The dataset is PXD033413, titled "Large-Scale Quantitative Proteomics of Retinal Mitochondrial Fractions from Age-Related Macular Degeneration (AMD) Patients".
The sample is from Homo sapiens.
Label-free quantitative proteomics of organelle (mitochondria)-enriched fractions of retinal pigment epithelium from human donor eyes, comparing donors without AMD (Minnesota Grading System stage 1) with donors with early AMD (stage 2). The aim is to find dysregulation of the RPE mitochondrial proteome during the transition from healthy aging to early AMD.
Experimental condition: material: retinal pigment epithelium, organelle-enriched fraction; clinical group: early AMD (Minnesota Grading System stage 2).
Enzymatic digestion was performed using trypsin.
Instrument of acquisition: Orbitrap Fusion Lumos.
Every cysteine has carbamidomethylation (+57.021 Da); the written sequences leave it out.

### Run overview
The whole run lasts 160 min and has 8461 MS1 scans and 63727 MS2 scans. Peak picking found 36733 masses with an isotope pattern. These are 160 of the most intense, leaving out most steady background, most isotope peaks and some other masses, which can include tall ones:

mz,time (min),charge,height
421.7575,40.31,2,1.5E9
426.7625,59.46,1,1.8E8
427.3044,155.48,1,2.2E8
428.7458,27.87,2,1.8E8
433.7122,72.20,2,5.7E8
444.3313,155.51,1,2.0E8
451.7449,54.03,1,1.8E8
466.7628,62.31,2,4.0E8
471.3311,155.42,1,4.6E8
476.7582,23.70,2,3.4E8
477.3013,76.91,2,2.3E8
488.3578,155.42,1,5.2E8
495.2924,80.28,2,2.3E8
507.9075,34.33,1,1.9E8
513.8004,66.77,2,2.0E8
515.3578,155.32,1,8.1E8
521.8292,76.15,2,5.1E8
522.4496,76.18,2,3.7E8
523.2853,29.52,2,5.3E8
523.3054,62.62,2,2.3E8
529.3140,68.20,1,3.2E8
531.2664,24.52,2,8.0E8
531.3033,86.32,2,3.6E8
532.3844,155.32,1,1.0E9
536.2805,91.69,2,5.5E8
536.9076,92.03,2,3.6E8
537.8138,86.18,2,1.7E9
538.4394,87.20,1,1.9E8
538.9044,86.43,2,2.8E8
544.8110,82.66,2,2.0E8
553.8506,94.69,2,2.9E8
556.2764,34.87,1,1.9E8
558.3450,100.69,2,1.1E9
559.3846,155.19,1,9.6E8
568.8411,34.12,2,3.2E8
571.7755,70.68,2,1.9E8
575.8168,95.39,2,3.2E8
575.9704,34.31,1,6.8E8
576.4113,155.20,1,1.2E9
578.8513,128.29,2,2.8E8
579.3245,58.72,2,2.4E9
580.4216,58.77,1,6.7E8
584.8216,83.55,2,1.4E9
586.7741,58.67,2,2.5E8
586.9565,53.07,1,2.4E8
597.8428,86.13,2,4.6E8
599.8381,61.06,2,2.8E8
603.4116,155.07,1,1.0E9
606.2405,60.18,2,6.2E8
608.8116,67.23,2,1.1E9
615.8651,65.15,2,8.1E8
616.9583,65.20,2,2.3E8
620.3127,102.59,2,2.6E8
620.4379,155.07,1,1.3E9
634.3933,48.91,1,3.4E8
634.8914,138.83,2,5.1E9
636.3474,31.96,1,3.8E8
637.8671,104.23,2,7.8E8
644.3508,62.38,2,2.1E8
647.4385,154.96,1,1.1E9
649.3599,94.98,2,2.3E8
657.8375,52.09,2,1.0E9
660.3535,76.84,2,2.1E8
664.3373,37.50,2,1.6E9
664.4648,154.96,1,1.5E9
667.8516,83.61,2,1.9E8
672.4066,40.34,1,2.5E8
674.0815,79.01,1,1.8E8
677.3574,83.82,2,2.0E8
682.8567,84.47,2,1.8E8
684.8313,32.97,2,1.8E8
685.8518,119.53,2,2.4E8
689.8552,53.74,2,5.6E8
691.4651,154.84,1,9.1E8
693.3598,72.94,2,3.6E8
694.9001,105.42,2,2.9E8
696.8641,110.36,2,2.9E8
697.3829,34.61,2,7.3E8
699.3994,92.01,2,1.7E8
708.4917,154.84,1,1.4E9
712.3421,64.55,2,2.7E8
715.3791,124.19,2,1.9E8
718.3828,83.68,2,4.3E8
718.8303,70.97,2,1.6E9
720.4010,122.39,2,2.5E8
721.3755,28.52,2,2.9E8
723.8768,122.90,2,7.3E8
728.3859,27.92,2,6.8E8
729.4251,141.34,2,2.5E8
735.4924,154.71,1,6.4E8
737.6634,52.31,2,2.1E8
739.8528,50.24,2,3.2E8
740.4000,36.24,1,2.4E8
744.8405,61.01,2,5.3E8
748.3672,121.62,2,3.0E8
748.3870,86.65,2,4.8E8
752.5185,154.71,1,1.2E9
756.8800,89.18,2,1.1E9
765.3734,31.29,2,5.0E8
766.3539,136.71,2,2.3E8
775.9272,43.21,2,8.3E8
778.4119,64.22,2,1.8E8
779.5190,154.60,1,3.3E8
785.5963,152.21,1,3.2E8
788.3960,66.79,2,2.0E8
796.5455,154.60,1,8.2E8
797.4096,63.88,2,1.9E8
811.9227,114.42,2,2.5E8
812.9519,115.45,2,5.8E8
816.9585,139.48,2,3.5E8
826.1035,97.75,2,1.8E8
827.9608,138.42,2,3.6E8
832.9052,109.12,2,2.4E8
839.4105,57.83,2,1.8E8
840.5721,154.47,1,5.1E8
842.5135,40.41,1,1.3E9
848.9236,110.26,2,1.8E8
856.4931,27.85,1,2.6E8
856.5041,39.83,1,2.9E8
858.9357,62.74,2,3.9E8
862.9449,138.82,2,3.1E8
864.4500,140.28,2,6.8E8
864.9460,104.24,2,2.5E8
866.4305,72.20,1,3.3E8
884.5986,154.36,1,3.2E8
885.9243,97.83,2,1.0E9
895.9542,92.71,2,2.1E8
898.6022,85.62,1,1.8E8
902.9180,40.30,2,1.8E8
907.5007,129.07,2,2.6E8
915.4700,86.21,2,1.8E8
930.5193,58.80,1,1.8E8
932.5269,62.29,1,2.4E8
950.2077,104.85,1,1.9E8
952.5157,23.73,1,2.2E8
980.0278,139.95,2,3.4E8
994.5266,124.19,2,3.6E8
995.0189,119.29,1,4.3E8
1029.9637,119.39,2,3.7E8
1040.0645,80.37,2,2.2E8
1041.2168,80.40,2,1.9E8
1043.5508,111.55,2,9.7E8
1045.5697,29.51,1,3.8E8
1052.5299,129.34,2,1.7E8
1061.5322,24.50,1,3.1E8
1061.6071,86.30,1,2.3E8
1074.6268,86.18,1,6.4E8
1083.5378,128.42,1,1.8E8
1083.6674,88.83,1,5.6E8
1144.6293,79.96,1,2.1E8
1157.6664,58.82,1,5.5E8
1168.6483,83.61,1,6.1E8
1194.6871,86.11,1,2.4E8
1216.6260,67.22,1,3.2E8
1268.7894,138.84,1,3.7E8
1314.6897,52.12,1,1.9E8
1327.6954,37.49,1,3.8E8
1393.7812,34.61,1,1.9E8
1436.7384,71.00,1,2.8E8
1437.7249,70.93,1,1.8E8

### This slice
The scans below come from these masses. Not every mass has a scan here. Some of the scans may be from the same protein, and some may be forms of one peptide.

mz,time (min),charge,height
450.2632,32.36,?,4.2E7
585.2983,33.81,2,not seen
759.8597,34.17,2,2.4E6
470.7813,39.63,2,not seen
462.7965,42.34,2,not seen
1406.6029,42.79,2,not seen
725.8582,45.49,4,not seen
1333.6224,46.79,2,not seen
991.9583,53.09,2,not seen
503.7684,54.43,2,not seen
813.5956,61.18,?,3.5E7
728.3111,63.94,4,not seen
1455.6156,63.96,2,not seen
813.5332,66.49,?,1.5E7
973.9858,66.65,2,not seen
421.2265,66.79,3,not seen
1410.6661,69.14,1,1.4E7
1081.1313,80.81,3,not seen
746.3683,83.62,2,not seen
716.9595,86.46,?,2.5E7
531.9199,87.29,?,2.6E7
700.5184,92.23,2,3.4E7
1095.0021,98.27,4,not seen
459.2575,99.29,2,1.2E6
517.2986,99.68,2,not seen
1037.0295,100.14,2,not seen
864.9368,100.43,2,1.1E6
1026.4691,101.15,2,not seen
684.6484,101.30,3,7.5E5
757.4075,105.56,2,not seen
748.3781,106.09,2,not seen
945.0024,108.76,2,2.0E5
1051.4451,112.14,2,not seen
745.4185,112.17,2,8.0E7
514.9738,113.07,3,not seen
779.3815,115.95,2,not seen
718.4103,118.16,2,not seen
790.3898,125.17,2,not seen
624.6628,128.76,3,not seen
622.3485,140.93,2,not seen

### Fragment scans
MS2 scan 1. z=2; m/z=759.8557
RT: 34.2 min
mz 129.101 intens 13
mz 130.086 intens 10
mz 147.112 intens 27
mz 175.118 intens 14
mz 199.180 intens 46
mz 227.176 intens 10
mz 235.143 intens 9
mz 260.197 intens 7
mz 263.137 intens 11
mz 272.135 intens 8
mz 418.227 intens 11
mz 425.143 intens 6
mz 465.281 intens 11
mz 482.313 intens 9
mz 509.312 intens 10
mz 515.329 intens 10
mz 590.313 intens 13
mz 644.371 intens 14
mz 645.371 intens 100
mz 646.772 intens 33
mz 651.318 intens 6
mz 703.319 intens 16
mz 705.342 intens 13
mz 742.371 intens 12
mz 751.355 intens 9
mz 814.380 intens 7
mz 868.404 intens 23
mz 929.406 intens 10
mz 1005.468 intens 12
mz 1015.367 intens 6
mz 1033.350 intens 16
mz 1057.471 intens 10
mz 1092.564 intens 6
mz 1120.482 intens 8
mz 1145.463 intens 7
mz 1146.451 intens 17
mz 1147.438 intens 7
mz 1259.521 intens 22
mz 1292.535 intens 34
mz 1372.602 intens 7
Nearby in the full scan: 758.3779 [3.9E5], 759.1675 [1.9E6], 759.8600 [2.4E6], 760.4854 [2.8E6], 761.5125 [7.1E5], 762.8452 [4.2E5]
Explained peaks:
129.101 y1-H2O
130.086 y1-NH3
147.112 y1
199.180 a2
227.176 b2
260.197 y2
425.143 int GDDH
590.313 y5
646.772 y11²⁺
651.318 b6
703.319 y12²⁺
705.342 y6
751.355 precursor-NH3²⁺
814.380 b7
868.404 y7
929.406 b8
1005.468 y8
1120.482 y9
1145.463 b10
1259.521 b11
1292.535 y11
1372.602 b12
Suggested sequence: LIGDDHYDSENIK, confident, 99%
Source protein: Spectrin alpha chain, erythrocytic 1 (SPTA1, P02549)

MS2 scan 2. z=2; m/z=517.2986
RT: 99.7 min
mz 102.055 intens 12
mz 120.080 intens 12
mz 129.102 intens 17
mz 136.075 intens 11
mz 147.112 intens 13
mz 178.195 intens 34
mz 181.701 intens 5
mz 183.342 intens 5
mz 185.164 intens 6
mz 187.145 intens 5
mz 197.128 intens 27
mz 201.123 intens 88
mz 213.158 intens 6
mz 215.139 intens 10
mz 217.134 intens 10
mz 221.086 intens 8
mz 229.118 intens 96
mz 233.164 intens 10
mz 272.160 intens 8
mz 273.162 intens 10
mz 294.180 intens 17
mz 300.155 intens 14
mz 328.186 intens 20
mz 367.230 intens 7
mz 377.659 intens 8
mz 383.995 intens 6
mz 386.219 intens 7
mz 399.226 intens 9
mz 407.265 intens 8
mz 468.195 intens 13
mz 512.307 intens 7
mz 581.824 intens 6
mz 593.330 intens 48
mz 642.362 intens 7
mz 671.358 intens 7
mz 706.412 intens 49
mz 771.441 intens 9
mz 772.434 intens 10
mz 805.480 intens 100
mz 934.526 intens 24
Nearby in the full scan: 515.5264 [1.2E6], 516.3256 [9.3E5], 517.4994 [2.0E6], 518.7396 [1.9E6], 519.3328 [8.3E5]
Explained peaks:
102.055 Imm-E
120.080 Imm-F
129.102 y1-H2O
147.112 y1
185.164 int VL-CO
201.123 a2
213.158 int VL
229.118 b2
294.180 y2
300.155 int LGE
328.186 b3
399.226 int EVLG
407.265 y3
593.330 y5
706.412 y6
805.480 y7
934.526 y8
Suggested sequence: VEVLGEIFK, confident, 99%
Source protein: Cone cGMP-specific 3',5'-cyclic phosphodiesterase subunit alpha' (PDE6C, P51160)

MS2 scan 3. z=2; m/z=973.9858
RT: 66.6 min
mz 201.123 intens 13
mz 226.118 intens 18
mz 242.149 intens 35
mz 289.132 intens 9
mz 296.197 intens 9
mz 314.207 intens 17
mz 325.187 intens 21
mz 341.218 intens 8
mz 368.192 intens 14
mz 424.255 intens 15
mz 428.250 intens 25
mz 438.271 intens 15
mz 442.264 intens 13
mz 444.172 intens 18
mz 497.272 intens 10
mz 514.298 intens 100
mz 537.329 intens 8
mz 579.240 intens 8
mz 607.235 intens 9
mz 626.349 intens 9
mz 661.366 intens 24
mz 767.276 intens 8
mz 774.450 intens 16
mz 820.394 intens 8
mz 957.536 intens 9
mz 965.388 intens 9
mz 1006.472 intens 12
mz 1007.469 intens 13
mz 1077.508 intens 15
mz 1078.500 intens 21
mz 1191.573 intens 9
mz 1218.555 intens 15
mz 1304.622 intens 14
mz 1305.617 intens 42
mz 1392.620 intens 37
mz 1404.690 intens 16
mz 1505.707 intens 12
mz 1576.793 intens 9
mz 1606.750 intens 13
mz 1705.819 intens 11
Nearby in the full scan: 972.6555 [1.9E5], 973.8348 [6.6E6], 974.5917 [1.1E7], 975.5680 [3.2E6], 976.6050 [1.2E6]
Explained peaks:
242.149 b3
296.197 int IVT-H2O
314.207 int IVT
341.218 b4
424.255 b5-H2O
428.250 y4
442.264 b5
626.349 y6
1218.555 y11
1392.620 y13
1505.707 y14
1606.750 y15
1705.819 y16
Suggested sequence: GAIVTISSGSCCKPTPQLA, fairly confident, 90%
Source protein: Inactive hydroxysteroid dehydrogenase-like protein 1 (HSDL1, Q3SXM5)

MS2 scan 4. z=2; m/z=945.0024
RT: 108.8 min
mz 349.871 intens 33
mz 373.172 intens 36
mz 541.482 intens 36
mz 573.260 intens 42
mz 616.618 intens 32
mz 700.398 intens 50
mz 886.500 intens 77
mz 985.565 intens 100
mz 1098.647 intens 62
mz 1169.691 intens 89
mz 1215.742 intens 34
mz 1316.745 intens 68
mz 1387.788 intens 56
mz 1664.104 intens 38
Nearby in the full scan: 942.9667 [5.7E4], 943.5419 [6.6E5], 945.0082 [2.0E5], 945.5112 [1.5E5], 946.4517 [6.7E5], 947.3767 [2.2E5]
Explained peaks:
373.172 b3
573.260 b5
700.398 y6
886.500 y8
985.565 y9
1098.647 y10
1169.691 y11
1316.745 y12
1387.788 y13
Suggested sequence: EDKEAFAIVSVPLSEVR, tentative, 45%; else EDKEAFAIVSVPVSEIR, tentative, 45%
The fragments do not clearly separate these candidates.
Source protein: Inositol 1,4,5-trisphosphate-gated calcium channel ITPR2 (ITPR2, Q14571), if the peptide is right

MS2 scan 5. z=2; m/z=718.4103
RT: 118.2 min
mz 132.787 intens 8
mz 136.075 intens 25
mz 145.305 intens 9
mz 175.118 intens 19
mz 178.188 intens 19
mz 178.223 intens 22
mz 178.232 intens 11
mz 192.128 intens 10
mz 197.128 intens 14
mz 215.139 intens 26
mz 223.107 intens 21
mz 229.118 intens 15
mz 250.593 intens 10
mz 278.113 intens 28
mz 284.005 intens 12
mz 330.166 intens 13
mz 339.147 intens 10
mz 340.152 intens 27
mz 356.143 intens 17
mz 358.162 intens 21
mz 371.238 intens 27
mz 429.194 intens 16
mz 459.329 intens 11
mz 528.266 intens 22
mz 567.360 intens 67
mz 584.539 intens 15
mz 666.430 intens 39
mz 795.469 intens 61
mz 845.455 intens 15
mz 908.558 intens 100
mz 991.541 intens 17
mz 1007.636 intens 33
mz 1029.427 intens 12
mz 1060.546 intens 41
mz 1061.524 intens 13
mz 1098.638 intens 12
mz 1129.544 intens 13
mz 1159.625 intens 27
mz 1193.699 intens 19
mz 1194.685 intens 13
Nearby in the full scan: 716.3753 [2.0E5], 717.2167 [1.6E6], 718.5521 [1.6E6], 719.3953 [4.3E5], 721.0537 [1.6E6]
Explained peaks:
175.118 y1
197.128 int VP
215.139 a2
229.118 int LD
330.166 a3
340.152 b3-H2O
358.162 b3
371.238 y3
429.194 b4
528.266 b5
567.360 y5
666.430 y6
795.469 y7
908.558 y8
1007.636 y9
1193.699 y11
Suggested sequence: ELDAVLEVPVPVR, confident, 99%
Source protein: Anion exchange protein 2 (SLC4A2, P04920)

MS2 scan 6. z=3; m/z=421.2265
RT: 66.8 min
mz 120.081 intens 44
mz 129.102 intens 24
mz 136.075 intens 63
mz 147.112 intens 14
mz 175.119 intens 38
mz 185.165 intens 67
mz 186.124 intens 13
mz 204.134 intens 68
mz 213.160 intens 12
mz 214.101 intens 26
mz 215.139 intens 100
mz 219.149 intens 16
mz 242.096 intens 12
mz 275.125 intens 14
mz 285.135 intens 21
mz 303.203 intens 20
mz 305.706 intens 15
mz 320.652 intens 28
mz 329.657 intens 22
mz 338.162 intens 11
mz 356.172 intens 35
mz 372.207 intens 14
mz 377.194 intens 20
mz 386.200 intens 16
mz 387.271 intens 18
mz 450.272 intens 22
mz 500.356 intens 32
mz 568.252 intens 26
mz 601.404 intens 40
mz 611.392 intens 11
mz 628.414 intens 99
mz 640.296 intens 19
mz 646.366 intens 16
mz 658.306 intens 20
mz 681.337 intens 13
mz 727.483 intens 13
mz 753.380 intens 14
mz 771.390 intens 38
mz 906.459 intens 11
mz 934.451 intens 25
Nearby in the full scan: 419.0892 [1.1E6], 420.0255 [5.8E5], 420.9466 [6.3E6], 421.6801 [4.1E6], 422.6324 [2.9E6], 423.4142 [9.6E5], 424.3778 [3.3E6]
Explained peaks:
136.075 Imm-Y
215.139 y2
275.125 b2
320.652 b6-H2O²⁺
329.657 b6²⁺
377.194 b7-H2O²⁺
386.200 b7²⁺
640.296 b6-H2O
658.306 b6
753.380 b7-H2O
771.390 b7
906.459 a8
934.451 b8
Suggested sequence: HHGPQTLYLPV, confident, 99%
Source protein: Neutral alpha-glucosidase AB (GANAB, Q14697)

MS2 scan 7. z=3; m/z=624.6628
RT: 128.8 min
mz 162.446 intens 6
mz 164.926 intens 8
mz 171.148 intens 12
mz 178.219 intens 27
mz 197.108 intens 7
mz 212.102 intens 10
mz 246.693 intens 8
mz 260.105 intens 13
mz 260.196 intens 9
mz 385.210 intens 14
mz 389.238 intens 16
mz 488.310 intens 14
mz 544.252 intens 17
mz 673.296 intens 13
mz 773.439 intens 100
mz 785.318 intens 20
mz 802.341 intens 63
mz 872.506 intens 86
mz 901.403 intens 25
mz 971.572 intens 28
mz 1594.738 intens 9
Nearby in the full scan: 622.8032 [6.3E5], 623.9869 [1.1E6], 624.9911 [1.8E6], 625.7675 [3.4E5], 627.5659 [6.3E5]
Explained peaks:
260.105 b2
260.196 y2
385.210 int VGDL
389.238 y3
488.310 y4
544.252 b5
673.296 b6
773.439 y7
785.318 b7-NH3
802.341 b7
872.506 y8
901.403 b8
971.572 y9
Suggested sequence: MQVNAEEVVVGDLVEIK, confident, 99%
Source protein: Sodium/potassium-transporting ATPase subunit alpha-3 (ATP1A3, P13637)

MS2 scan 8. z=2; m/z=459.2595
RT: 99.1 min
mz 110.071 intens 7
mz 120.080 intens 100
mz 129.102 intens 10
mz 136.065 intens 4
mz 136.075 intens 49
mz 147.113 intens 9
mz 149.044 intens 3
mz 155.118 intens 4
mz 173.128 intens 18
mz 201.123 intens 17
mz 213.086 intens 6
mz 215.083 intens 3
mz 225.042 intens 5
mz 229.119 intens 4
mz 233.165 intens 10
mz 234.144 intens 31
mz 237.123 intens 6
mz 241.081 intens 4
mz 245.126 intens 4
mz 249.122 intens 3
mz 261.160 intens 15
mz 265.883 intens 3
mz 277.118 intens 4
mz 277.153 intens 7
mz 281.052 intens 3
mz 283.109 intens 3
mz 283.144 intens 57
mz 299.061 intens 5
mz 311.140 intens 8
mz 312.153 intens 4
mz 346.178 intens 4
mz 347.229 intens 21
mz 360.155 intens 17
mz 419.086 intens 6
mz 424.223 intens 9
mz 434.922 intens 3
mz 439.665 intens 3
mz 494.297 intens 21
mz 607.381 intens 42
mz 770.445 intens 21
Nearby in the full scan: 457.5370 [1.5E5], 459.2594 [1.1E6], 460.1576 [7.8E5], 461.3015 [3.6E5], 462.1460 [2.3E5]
Explained peaks:
120.080 Imm-F
129.102 y1-H2O
136.075 Imm-Y
147.113 y1
173.128 int LS-CO
201.123 int LS
233.165 int LF-CO
234.144 y2
261.160 int LF
277.153 int YL
283.144 a2
311.140 b2
347.229 y3
424.223 b3
494.297 y4
607.381 y5
770.445 y6
Suggested sequence: FYLFLSK, confident, 99%
Source protein: Spectrin alpha chain, erythrocytic 1 (SPTA1, P02549)

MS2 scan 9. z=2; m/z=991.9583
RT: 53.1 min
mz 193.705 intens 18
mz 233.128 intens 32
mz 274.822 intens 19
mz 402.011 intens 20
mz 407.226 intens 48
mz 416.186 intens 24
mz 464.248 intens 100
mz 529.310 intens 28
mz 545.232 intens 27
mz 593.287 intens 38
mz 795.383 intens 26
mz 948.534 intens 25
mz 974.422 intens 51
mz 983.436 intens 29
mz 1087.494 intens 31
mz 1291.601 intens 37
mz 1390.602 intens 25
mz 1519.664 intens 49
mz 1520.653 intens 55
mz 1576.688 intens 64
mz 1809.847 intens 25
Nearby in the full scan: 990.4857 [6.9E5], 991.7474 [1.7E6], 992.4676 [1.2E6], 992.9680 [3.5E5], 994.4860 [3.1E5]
Explained peaks:
407.226 y3
416.186 b4
464.248 y4
545.232 b5
593.287 y5
974.422 b9
983.436 precursor-NH3²⁺
1087.494 b10
1390.602 b13
1519.664 b14
1576.688 b15
Suggested sequence: SGRDENSVELTMAEGPYK, fairly confident, 90%
Source protein: Neutral alpha-glucosidase AB (GANAB, Q14697)

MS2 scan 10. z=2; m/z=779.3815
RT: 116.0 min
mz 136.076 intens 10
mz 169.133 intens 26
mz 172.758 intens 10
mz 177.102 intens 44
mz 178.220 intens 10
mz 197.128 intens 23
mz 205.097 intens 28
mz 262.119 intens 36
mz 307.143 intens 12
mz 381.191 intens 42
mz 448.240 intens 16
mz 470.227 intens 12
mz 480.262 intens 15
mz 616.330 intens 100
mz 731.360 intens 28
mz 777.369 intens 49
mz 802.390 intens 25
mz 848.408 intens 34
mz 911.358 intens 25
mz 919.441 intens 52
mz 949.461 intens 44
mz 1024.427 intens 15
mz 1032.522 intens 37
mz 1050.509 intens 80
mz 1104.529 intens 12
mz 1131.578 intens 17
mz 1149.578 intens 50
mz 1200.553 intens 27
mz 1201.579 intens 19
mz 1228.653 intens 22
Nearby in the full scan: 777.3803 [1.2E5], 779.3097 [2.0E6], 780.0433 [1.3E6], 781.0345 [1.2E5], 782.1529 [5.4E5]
Explained peaks:
177.102 a2
205.097 b2
262.119 b3
448.240 y4
470.227 int PASVD
616.330 y6
731.360 y7
802.390 y8
949.461 y9
1050.509 y10
1149.578 y11
Suggested sequence: GFGFVTFADPASVDK, confident, 99%
Source protein: RNA-binding protein Musashi homolog 2 (MSI2, Q96DH6)

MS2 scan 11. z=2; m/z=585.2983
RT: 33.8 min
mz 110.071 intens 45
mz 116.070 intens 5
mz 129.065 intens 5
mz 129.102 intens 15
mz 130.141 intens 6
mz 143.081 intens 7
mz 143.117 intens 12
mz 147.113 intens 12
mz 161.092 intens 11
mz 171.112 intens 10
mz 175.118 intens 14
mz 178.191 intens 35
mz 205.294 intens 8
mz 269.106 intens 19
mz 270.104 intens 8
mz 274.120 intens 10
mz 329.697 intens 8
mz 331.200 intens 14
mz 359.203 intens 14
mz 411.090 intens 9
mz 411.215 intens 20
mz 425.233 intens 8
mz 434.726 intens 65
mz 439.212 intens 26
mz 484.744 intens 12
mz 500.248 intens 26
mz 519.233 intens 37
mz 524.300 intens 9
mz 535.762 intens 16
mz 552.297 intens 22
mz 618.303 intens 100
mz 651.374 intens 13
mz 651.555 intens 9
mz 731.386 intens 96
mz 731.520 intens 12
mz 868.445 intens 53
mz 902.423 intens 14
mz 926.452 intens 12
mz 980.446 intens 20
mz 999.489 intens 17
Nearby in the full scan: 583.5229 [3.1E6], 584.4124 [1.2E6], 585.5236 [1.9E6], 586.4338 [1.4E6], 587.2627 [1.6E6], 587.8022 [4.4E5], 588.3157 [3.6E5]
Explained peaks:
110.071 Imm-H
143.117 a2
171.112 b2
175.118 y1
269.106 int MH
359.203 y3
411.215 a4
434.726 y7²⁺
439.212 b4
500.248 y8²⁺
519.233 y4
524.300 a5
535.762 y9²⁺
552.297 b5
618.303 y5
731.386 y6
868.445 y7
999.489 y8
Suggested sequence: VAMHLVCPSR, confident, 99%
Source protein: Beta-1,4-glucuronyltransferase 1 (B4GAT1, O43505)

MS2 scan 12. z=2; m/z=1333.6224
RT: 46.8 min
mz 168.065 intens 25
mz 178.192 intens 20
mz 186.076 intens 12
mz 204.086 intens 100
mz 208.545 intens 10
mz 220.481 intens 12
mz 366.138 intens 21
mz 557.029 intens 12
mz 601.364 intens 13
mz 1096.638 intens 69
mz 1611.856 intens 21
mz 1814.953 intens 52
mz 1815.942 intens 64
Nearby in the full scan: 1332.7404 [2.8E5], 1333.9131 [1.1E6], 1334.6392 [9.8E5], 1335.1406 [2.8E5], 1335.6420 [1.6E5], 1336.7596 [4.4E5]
Explained peaks: nothing assigned
Suggested sequence: none found

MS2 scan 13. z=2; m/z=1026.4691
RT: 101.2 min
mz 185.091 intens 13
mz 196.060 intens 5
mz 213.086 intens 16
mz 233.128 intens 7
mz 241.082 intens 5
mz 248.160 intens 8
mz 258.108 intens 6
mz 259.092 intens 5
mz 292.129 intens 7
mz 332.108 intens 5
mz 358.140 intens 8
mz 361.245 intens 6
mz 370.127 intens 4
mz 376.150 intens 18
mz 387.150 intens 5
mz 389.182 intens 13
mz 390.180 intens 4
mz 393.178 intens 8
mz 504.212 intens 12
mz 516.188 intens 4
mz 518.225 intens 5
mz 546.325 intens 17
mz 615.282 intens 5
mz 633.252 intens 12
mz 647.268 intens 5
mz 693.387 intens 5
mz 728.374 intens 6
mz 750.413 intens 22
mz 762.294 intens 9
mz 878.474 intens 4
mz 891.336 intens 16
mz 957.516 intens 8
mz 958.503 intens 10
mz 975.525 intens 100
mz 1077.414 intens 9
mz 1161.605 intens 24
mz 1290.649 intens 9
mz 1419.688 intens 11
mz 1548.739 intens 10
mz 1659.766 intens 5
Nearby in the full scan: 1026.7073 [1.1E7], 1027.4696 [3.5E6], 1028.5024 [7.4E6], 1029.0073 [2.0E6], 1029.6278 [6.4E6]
Explained peaks:
185.091 a2
213.086 b2
241.082 int EE-H2O
248.160 y2
258.108 int QE
259.092 int EE
292.129 int YQ
358.140 b3-H2O
361.245 y3
376.150 b3
387.150 int QEE
389.182 int PYQ
390.180 int QGFG
504.212 b4
518.225 int PYQE
546.325 y5
633.252 b5
647.268 int PYQEE
693.387 y6
750.413 y7
762.294 b6
878.474 y8
891.336 b7
957.516 y9-H2O
958.503 y9-NH3
975.525 y9
1077.414 b8
1161.605 y10
1290.649 y11
1419.688 y12
1548.739 y13
1659.766 y14-NH3
Suggested sequence: DPYQEEEWPQGFGQLTK, confident, 99%
Source protein: Lysosomal acid phosphatase (ACP2, P11117)

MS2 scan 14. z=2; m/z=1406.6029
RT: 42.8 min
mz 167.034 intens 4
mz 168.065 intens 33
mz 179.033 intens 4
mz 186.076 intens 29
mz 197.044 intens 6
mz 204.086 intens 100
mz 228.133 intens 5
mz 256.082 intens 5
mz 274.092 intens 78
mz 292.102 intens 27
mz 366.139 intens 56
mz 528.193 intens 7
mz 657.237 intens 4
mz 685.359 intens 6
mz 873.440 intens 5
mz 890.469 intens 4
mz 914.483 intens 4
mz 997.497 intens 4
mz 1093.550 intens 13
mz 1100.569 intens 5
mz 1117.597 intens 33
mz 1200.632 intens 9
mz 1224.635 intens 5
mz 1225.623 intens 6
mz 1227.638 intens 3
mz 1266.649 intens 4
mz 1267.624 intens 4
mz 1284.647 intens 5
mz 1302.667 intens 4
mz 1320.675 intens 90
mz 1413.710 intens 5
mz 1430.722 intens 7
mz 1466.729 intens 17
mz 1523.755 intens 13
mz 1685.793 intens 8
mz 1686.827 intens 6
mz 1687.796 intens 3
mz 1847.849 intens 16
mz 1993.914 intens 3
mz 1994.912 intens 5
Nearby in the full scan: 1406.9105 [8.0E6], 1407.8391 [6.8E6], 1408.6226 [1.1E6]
Explained peaks:
168.065 oxonium HexNAc-2H2O
186.076 oxonium HexNAc-H2O
204.086 oxonium HexNAc
228.133 b2
274.092 oxonium NeuAc-H2O
292.102 oxonium NeuAc
366.139 oxonium HexHexNAc
528.193 oxonium Hex2HexNAc
657.237 oxonium HexHexNAcNeuAc
685.359 b6
873.440 y8-NH3
890.469 y8
914.483 b8
1117.597 Y0
1320.675 Y1
1466.729 Y1+Fuc
1523.755 Y2
1685.793 Y3
1847.849 Y4
Suggested sequence: VQPFN(HexNAc3Hex4Fuc1NeuAc1)VTQGK, fairly confident, 90%
Source protein: Lysosome-associated membrane glycoprotein 2 (LAMP2, P13473)

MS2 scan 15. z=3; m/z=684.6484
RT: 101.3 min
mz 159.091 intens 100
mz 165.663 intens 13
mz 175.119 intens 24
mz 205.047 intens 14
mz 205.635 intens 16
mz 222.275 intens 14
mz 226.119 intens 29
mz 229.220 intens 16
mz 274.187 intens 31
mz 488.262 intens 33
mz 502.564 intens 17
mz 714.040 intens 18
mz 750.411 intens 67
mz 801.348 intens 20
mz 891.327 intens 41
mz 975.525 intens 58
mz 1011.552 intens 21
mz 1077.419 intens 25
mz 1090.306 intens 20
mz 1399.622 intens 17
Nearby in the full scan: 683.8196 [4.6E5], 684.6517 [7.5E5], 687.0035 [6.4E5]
The same neutral mass as scan 13, in a different charge state and at about the same time. The peaks in common include that scan's b7, b8, y7 and y9.
Explained peaks:
159.091 Imm-W
226.119 int PQ
488.262 y9²⁺
750.411 y7
891.327 b7
975.525 y9
1077.419 b8
Suggested sequence: DPYQEEEWPQGFGQLTK, tentative, 60%
Source protein: Lysosomal acid phosphatase (ACP2, P11117), if the peptide is right

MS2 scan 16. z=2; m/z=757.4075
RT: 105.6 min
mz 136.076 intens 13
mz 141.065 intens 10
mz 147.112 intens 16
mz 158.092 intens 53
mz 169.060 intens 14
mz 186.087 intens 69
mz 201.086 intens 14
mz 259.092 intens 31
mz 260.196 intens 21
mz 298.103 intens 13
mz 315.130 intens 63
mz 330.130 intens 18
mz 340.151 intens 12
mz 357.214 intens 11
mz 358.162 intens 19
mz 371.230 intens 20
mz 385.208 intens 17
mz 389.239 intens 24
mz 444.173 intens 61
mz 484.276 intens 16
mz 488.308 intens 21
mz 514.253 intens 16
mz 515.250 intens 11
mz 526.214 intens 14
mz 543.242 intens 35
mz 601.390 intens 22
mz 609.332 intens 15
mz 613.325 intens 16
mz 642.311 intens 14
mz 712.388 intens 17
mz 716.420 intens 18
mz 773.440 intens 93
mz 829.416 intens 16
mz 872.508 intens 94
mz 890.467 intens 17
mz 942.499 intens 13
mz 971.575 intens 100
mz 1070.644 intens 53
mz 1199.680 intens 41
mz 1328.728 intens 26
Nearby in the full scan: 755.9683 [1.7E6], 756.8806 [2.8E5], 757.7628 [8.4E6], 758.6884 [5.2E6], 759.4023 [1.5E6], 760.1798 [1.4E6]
Against scan 7, this peptide measures about 358.17 Da lighter. Recurring here: that scan's y2, y3, y4, y7, y8 and y9. Moved by the same mass: that scan's b5 to 186.087 (b2 here), b6 to 315.130 (b3 here), b7 to 444.173 (b4 here), b8 to 543.242 (b5 here).
Explained peaks:
147.112 y1
158.092 a2
169.060 b2-NH3
186.087 b2
201.086 int AE
259.092 int EE
260.196 y2
298.103 b3-NH3
315.130 b3
330.130 int AEE
340.151 int EEV-H2O
358.162 int EEV
371.230 y3-H2O
385.208 int VGDL
389.239 y3
444.173 b4
488.308 y4
526.214 b5-NH3
543.242 b5
601.390 y5
642.311 b6
716.420 y6
773.440 y7
872.508 y8
971.575 y9
1070.644 y10
1199.680 y11
1328.728 y12
Suggested sequence: NAEEVVVGDLVEIK, confident, 99%
Source protein: Sodium/potassium-transporting ATPase subunit alpha-3 (ATP1A3, P13637)

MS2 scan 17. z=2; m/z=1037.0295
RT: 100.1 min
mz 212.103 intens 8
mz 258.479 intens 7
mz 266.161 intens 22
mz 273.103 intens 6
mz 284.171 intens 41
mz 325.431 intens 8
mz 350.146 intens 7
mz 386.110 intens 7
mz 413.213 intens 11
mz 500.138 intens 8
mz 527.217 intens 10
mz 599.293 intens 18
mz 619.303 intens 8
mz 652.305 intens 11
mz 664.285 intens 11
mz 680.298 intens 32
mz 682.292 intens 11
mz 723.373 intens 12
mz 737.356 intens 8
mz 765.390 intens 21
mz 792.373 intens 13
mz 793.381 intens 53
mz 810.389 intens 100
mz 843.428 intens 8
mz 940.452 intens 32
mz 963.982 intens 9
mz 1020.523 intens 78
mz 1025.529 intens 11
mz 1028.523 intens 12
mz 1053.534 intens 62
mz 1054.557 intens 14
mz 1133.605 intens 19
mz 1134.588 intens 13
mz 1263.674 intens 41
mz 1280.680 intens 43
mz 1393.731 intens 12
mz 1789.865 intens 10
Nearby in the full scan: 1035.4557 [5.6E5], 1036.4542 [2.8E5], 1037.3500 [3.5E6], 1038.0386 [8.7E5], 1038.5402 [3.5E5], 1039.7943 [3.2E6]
Explained peaks: nothing assigned
Suggested sequence: no confident match

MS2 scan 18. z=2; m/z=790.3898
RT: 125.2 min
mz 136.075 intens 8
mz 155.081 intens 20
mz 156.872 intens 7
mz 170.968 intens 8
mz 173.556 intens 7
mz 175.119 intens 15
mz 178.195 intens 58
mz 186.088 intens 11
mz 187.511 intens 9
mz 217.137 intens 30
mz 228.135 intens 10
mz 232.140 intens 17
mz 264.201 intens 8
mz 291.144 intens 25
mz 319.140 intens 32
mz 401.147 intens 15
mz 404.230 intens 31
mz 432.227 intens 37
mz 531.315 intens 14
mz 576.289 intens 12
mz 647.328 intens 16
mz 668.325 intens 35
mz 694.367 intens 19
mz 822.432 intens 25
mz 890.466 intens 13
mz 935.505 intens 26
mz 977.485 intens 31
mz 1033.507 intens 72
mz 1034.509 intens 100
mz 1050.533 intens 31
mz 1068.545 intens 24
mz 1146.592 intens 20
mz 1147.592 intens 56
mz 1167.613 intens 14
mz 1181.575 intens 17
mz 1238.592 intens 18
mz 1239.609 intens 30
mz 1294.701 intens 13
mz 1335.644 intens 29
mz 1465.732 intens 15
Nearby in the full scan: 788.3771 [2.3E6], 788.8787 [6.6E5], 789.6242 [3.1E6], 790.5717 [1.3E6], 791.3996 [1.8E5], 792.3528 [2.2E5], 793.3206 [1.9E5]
Explained peaks:
136.075 Imm-Y
175.119 y1
217.137 a2
401.147 int PGMD
432.227 y3
668.325 y11²⁺
694.367 y5
822.432 y6
935.505 y7
1033.507 y8-NH3
1050.533 y8
1181.575 y9
1238.592 y10
1335.644 y11
Suggested sequence: MLPGMDLQYVAWR, confident, 99%
Source protein: Protein O-linked-mannose beta-1,4-N-acetylglucosaminyltransferase 2 (POMGNT2, Q8NAT1)

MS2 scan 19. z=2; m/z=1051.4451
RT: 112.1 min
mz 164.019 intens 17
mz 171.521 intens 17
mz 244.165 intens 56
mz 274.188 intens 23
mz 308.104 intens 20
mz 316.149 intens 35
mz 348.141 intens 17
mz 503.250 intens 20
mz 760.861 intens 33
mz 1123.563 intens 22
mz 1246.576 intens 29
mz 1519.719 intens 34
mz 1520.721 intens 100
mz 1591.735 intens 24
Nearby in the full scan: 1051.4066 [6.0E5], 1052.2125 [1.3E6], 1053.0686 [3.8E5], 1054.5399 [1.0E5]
Explained peaks:
244.165 y2
316.149 b3
503.250 y5
Suggested sequence: SLDATCDVACLMFDGSDPK, tentative, 60%
Source protein: Mitochondrial Rho GTPase 2 (RHOT2, Q8IXI1), if the peptide is right

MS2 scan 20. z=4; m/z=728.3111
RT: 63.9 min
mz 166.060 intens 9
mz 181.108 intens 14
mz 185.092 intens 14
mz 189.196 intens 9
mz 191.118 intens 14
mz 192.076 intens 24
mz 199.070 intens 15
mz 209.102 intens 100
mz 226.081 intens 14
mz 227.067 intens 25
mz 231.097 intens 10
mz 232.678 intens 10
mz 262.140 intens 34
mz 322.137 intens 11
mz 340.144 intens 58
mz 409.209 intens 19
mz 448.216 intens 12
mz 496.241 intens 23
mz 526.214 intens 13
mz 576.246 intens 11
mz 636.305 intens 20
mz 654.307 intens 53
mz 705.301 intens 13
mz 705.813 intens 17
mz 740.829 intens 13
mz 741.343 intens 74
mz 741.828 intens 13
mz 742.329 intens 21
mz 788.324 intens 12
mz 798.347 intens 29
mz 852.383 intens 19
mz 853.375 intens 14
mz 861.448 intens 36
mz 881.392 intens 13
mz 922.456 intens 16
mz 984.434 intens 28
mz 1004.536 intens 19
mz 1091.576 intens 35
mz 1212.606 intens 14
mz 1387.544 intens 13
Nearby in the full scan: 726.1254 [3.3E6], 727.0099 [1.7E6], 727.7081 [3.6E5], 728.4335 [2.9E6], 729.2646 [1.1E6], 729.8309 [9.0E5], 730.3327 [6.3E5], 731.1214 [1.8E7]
Explained peaks:
181.108 a2
209.102 b2
231.097 int TE
262.140 y2
322.137 b3-H2O
340.144 b3
409.209 y3
496.241 y4
526.214 b4
636.305 y6-H2O
654.307 y6
705.301 b11²⁺
740.829 b12²⁺
741.343 y7
788.324 b6
798.347 b13²⁺
852.383 y8-NH3
984.434 y9
Suggested sequence: AHMWFDNQIHEADTTEDQSGTSFDK, confident, 99%
Source protein: Sodium/potassium-transporting ATPase subunit alpha-3 (ATP1A3, P13637)

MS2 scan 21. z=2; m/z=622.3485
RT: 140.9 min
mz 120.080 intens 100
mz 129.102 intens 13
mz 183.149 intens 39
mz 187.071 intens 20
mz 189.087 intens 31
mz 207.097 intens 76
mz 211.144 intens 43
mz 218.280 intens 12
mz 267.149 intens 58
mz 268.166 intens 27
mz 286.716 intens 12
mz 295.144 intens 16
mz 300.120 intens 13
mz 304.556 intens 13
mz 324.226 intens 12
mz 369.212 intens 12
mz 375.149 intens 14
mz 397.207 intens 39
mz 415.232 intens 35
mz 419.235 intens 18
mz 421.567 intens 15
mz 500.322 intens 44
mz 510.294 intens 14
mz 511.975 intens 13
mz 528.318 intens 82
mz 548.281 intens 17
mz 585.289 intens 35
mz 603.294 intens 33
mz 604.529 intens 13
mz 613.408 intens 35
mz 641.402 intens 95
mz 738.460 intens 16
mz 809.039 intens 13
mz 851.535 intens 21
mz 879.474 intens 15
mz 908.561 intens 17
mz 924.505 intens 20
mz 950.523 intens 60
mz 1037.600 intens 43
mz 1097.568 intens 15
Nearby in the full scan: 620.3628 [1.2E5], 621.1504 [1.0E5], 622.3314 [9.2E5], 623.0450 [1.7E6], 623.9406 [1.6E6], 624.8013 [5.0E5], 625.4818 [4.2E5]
Explained peaks:
120.080 Imm-F
183.149 a2
187.071 int GE
189.087 y2-H2O
207.097 y2
211.144 b2
268.166 int PIG
324.226 b3
375.149 y4-H2O
397.207 int PLGE
415.232 int PIGF
500.322 a5
528.318 b5
585.289 y6-H2O
603.294 y6
613.408 a6
641.402 b6
738.460 b7
851.535 b8
908.561 b9
1037.600 b10
Suggested sequence: IPIGFIPLGETS, confident, 99%
Source protein: Acylglycerol kinase, mitochondrial (AGK, Q53H12)

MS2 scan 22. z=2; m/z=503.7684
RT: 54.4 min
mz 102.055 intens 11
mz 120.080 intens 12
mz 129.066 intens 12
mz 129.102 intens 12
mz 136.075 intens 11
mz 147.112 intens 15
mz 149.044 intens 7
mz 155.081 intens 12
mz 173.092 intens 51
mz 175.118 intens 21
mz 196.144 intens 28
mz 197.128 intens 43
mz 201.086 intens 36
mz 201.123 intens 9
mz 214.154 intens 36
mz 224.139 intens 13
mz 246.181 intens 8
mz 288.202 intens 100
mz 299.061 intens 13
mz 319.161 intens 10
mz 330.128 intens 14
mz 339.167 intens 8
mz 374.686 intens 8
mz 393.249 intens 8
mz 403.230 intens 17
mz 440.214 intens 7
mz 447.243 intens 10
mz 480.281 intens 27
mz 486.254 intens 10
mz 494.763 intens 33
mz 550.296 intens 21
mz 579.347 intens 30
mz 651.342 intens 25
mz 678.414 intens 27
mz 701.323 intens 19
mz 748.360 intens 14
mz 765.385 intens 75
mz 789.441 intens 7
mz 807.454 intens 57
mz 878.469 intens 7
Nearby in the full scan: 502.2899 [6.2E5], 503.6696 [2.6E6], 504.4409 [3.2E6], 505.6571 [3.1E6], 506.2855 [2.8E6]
Explained peaks:
120.080 Imm-F
175.118 y1
214.154 a2
224.139 b2-H2O
288.202 y2
339.167 b3-NH3
374.686 y6-NH3²⁺
403.230 y3
440.214 b4-NH3
494.763 precursor-H2O²⁺
550.296 y4
651.342 y5
701.323 b6-H2O
748.360 y6-NH3
765.385 y6
878.469 y7
Suggested sequence: QINTFDLR, confident, 99%
Source protein: Lysosome-associated membrane glycoprotein 2 (LAMP2, P13473)

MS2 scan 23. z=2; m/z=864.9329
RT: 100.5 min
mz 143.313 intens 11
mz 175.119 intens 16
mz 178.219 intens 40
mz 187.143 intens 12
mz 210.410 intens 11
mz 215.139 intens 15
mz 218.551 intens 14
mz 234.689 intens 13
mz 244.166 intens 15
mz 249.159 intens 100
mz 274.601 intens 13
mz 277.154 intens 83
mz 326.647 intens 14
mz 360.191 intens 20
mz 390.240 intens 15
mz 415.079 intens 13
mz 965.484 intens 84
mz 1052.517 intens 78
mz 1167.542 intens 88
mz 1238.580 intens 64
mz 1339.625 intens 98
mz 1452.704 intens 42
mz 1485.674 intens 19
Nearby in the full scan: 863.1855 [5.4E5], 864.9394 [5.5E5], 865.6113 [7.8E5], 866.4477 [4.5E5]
Explained peaks:
175.119 y1
187.143 int LT-CO
215.139 int LT
249.159 a2
277.154 b2
390.240 b3
965.484 y8
1052.517 y9
1167.542 y10
1238.580 y11
1339.625 y12
1452.704 y13
Suggested sequence: IYLTADSPNVMTTFR, confident, 99%
Source protein: tRNA methyltransferase 10 homolog C (TRMT10C, Q7L0Y3)

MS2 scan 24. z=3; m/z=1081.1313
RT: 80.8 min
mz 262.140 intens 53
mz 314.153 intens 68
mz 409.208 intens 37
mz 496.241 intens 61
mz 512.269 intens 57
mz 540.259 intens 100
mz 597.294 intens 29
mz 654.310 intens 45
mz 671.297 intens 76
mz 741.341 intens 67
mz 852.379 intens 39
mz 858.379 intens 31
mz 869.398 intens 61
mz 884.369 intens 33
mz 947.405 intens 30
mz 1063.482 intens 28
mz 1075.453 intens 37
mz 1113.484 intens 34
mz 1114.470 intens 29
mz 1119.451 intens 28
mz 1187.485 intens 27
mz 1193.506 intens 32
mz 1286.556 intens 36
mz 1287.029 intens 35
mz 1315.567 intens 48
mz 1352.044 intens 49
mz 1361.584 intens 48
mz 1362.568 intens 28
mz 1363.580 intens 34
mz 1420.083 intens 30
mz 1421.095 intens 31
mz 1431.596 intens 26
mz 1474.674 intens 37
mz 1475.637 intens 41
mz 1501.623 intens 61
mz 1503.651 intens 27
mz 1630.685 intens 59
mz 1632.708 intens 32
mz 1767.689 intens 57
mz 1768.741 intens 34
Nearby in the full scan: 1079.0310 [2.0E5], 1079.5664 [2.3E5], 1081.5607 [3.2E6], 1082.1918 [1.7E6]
Compared with scan 20, the neutral mass is about 331.16 Da heavier. Shared peaks include that scan's y2, y3, y4, y6 and y7. Moved by the same mass: that scan's b2 to 540.259 (b5 here), b3 to 671.297 (b6 here), y9 to 1315.567 (y12 here).
Explained peaks:
262.140 y2
314.153 b3-H2O
409.208 y3
496.241 y4
512.269 a5
540.259 b5
597.294 y5
654.310 y6
671.297 b6
741.341 y7
852.379 y8-NH3
869.398 y8
884.369 y16²⁺
1075.453 precursor-NH3³⁺
1113.484 y10
1315.567 y12
1361.584 b11
1420.083 y24²⁺
1474.674 b12
1501.623 y14
1630.685 y15
Suggested sequence: MTVAHMWFDNQIHEADTTEDQSGTSFDK, confident, 99%
Source protein: Sodium/potassium-transporting ATPase subunit alpha-3 (ATP1A3, P13637)

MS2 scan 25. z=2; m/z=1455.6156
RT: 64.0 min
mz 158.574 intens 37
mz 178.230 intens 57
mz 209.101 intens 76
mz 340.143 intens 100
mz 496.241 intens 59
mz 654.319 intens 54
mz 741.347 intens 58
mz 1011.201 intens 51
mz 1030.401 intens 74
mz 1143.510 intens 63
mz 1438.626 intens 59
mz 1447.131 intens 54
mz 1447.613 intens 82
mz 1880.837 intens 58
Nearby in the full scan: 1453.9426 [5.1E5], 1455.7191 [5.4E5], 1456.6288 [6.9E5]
Same neutral mass as scan 20, at another charge and at about the same time. Shared peaks include that scan's b2, b3, y4, y6 and y7.
Explained peaks:
209.101 b2
340.143 b3
496.241 y4
654.319 y6
741.347 y7
1030.401 b8
1143.510 b9
1447.131 precursor-NH3²⁺
1880.837 y17
Suggested sequence: AHMWFDNQIHEADTTEDQSGTSFDK, fairly confident, 90%
Source protein: Sodium/potassium-transporting ATPase subunit alpha-3 (ATP1A3, P13637)

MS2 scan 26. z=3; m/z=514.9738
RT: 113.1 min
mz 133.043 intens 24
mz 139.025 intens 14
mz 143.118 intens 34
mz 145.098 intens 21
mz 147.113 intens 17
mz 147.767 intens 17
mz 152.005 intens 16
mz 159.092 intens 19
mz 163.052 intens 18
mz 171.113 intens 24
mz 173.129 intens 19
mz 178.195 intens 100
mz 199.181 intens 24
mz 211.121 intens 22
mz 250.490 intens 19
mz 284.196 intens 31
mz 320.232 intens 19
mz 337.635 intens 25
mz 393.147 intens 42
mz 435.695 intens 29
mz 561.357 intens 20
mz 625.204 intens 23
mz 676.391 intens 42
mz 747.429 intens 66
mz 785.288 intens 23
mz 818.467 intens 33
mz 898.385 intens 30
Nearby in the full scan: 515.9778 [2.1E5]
Explained peaks:
143.118 a2
147.113 y1
171.113 b2
284.196 b3
561.357 y5
676.391 y6
747.429 y7
818.467 y8
Suggested sequence: VALIGVATAADTLVTK, fairly confident, 90%
Source protein: Palmitoyl-protein thioesterase ABHD10, mitochondrial (ABHD10, Q9NUJ1)

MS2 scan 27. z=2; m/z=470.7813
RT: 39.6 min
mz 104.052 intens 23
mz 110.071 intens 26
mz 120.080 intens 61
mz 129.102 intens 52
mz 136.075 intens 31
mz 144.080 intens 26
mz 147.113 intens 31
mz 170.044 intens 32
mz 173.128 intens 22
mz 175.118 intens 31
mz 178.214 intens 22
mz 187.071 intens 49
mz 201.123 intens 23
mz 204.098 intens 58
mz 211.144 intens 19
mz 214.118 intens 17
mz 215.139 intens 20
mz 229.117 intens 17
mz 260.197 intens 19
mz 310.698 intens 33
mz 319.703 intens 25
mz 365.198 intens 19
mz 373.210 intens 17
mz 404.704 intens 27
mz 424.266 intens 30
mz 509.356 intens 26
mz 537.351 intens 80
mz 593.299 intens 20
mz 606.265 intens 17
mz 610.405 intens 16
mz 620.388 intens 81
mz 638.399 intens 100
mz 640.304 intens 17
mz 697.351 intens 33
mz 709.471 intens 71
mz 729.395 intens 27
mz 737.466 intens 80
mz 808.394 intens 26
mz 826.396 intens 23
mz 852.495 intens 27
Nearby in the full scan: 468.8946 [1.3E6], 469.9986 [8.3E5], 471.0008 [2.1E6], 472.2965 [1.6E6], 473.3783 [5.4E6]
Explained peaks:
173.128 int TV-CO
187.071 y2-NH3
201.123 int TV
204.098 y2
214.118 int VN
215.139 int IT
310.698 b6-H2O²⁺
319.703 b6²⁺
424.266 b4
509.356 a5
537.351 b5
610.405 a6
620.388 b6-H2O
638.399 b6
709.471 a7
737.466 b7
852.495 y8-NH3
Suggested sequence: ARPVITVNA, confident, 98%
Source protein: Integrin alpha-V (ITGAV, P06756)

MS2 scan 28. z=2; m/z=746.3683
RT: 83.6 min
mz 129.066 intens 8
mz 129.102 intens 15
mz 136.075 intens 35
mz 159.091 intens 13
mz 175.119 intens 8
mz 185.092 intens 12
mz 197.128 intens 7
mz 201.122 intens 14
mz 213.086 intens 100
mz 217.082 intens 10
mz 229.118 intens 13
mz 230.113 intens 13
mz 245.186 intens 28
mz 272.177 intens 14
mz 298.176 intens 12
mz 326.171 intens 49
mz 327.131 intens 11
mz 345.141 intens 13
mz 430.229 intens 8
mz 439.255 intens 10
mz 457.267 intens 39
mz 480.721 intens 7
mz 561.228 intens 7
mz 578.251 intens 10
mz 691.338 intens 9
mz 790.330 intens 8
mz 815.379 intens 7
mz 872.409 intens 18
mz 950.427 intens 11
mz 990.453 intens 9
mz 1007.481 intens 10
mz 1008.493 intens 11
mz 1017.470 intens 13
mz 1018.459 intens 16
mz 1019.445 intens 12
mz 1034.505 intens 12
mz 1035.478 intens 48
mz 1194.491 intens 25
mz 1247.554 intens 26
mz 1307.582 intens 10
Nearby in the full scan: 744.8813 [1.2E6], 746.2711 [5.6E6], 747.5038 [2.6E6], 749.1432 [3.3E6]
Explained peaks:
129.066 b2
136.075 Imm-Y
185.092 int PD-CO
201.122 int DI-CO
213.086 int PD
217.082 int TD
229.118 int DI
230.113 b3
245.186 y2
326.171 int PDL
327.131 b4-H2O
345.141 b4
439.255 y4-H2O
457.267 y4
815.379 b8
872.409 b9
1007.481 a10
1008.493 a10 M+1
1017.470 b10-H2O
1018.459 b10-NH3
1034.505 y9
1035.478 b10
1247.554 b12
Suggested sequence: GATDIDKNGYPDLI, confident, 99%
Source protein: Integrin alpha-V (ITGAV, P06756)

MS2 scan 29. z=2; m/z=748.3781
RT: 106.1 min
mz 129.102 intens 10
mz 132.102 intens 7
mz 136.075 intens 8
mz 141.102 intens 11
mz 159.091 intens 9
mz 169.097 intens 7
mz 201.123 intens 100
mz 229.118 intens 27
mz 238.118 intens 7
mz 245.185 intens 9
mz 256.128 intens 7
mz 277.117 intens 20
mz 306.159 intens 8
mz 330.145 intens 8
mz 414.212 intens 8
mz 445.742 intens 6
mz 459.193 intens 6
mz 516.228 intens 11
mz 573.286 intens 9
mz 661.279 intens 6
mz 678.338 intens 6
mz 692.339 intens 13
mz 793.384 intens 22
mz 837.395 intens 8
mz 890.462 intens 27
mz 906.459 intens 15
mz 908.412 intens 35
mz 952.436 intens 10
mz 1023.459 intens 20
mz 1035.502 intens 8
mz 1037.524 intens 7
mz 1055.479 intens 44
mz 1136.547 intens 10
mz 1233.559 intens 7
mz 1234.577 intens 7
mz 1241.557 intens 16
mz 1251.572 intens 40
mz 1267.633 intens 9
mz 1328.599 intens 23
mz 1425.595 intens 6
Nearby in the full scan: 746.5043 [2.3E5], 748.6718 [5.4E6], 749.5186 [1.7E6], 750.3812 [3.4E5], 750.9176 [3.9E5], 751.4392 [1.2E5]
Explained peaks:
132.102 y1
136.075 Imm-Y
201.123 a2
229.118 b2
245.185 y2
516.228 b5
661.279 b6-H2O
906.459 b8
1035.502 b9
1136.547 b10
1233.559 b11-H2O
1251.572 b11
1267.633 y11
Suggested sequence: DIADTYKVETDII, confident, 99%
Source protein: Inactive hydroxysteroid dehydrogenase-like protein 1 (HSDL1, Q3SXM5)

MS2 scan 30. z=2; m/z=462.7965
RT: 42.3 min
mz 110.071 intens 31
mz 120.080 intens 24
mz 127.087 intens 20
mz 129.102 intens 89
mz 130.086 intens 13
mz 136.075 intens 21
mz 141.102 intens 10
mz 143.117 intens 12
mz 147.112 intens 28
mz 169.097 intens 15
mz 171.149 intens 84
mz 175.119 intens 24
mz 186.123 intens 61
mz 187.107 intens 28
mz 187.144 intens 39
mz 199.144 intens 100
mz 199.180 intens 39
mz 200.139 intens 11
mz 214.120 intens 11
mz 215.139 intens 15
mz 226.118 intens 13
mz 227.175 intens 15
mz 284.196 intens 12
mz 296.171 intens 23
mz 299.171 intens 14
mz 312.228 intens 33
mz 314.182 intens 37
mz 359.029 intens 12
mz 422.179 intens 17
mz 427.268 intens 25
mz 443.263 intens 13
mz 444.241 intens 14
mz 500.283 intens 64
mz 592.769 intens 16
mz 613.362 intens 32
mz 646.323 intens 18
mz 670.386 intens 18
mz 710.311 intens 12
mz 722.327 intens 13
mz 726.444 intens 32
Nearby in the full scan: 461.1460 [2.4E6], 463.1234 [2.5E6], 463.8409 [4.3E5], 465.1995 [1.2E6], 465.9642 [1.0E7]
Explained peaks:
169.097 y2-H2O
171.149 a2
187.107 y2
199.144 b2
284.196 int IIG
299.171 int IGAG
312.228 b3
314.182 int GAGK
443.263 y5
500.283 y6
613.362 y7
726.444 y8
Suggested sequence: VVIIGAGKPA, confident, 99%
Source protein: Neutral alpha-glucosidase AB (GANAB, Q14697)

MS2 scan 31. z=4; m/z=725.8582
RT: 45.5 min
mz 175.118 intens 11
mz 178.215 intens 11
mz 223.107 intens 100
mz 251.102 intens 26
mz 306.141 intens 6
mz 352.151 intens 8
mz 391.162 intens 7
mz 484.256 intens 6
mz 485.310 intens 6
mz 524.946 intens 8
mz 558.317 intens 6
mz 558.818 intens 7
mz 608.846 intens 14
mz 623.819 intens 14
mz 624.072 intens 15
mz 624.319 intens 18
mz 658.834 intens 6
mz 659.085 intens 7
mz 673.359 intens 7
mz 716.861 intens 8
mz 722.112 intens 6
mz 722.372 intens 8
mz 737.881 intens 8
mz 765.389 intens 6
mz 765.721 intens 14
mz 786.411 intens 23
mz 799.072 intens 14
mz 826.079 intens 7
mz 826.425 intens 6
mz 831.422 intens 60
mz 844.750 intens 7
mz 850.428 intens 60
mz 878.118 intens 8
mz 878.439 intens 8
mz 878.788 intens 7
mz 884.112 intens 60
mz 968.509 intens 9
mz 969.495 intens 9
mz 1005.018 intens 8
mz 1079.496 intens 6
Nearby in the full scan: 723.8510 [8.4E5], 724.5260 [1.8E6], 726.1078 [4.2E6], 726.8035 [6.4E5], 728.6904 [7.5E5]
Explained peaks:
175.118 y1
223.107 a2
251.102 b2
352.151 b3
391.162 b4-H2O
558.317 y9²⁺
558.818 y9²⁺ M+1
608.846 y10²⁺
673.359 y11²⁺
722.372 y18³⁺
737.881 y12²⁺
765.389 y19³⁺
765.721 y19³⁺ M+1
786.411 y13²⁺
799.072 y20³⁺
831.422 y21³⁺
850.428 y22³⁺
884.112 y23³⁺
1005.018 y17²⁺
Suggested sequence: SYTGPTERPPNEPEETPVQRPSLYR, confident, 99%
Source protein: Acylglycerol kinase, mitochondrial (AGK, Q53H12)

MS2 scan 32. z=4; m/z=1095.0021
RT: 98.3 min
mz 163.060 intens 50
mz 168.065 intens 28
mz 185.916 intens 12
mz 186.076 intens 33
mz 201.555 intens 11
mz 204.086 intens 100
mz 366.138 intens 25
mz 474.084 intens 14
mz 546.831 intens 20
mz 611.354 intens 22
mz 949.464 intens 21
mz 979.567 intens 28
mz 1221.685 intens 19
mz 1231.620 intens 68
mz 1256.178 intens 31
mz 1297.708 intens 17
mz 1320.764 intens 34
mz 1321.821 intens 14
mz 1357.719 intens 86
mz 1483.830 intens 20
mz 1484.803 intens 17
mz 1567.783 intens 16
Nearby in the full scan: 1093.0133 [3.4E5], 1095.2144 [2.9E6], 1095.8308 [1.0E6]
Explained peaks:
168.065 oxonium HexNAc-2H2O
186.076 oxonium HexNAc-H2O
204.086 oxonium HexNAc
366.138 oxonium HexHexNAc
546.831 b11²⁺
611.354 b12²⁺
979.567 b10
1221.685 b12
1256.178 Y0²⁺
1320.764 b13
1357.719 Y1²⁺
1483.830 b14
Suggested sequence: ARPVITVNAGLEVYPSILNQDN(HexNAc2Hex9)K as its M+1 isotope, fairly confident, 90%
Source protein: Integrin alpha-V (ITGAV, P06756)

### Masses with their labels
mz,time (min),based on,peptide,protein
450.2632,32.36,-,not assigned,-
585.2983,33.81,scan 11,VAMHLVCPSR,B4GAT1
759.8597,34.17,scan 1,LIGDDHYDSENIK,SPTA1
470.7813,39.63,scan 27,ARPVITVNA,ITGAV
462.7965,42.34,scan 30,VVIIGAGKPA,GANAB
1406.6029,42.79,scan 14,VQPFN(HexNAc3Hex4Fuc1NeuAc1)VTQGK,LAMP2
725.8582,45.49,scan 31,SYTGPTERPPNEPEETPVQRPSLYR,AGK
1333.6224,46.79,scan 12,not assigned,-
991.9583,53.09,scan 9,SGRDENSVELTMAEGPYK,GANAB
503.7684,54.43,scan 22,QINTFDLR,LAMP2
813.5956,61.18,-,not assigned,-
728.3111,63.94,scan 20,AHMWFDNQIHEADTTEDQSGTSFDK,ATP1A3
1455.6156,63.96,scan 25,AHMWFDNQIHEADTTEDQSGTSFDK,ATP1A3
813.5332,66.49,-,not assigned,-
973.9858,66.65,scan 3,GAIVTISSGSCCKPTPQLA,HSDL1
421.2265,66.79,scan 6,HHGPQTLYLPV,GANAB
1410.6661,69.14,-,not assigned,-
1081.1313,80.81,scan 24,MTVAHMWFDNQIHEADTTEDQSGTSFDK,ATP1A3
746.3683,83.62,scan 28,GATDIDKNGYPDLI,ITGAV
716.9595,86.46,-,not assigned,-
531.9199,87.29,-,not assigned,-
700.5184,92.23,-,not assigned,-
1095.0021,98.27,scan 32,ARPVITVNAGLEVYPSILNQDN(HexNAc2Hex9)K as its M+1 isotope,ITGAV
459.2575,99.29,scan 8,FYLFLSK,SPTA1
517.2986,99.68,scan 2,VEVLGEIFK,PDE6C
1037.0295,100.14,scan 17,not assigned,-
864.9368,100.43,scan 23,IYLTADSPNVMTTFR,TRMT10C
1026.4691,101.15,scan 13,DPYQEEEWPQGFGQLTK,ACP2
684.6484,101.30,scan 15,DPYQEEEWPQGFGQLTK (uncertain),"ACP2, if the peptide is right"
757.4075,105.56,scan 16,NAEEVVVGDLVEIK,ATP1A3
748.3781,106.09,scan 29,DIADTYKVETDII,HSDL1
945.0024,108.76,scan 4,EDKEAFAIVSVPLSEVR (only a guess),"ITPR2, if the peptide is right"
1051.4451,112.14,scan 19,SLDATCDVACLMFDGSDPK (uncertain),"RHOT2, if the peptide is right"
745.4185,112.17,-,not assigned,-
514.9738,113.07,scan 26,VALIGVATAADTLVTK,ABHD10
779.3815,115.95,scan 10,GFGFVTFADPASVDK,MSI2
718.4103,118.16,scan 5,ELDAVLEVPVPVR,SLC4A2
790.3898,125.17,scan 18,MLPGMDLQYVAWR,POMGNT2
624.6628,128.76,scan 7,MQVNAEEVVVGDLVEIK,ATP1A3
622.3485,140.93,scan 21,IPIGFIPLGETS,AGK

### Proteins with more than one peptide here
- Scans 1 and 8: 2 peptides of Spectrin alpha chain, erythrocytic 1 (SPTA1, P02549). These scans cover residues 542-554 and 1291-1297 of its 2419 residues.
- Scans 3 and 29: 2 peptides of Inactive hydroxysteroid dehydrogenase-like protein 1 (HSDL1, Q3SXM5). These scans cover residues 110-122 and 198-216 of its 330 residues.
- Scans 6, 9 and 30: 3 peptides of Neutral alpha-glucosidase AB (GANAB, Q14697). These scans cover residues 131-148, 785-795 and 892-901 of its 944 residues.
- Scans 7, 16, 20, 24 and 25: 4 peptides of Sodium/potassium-transporting ATPase subunit alpha-3 (ATP1A3, P13637). These scans cover residues 168-184 and 376-403 of its 1013 residues.
- Scans 14 and 22: 2 peptides of Lysosome-associated membrane glycoprotein 2 (LAMP2, P13473). These scans cover residues 344-361 of its 410 residues.
- Scans 21 and 31: 2 peptides of Acylglycerol kinase, mitochondrial (AGK, Q53H12). These scans cover residues 147-158 and 253-277 of its 422 residues.
- Scans 27, 28 and 32: 3 peptides of Integrin alpha-V (ITGAV, P06756). These scans cover residues 440-453 and 467-489 of its 1048 residues.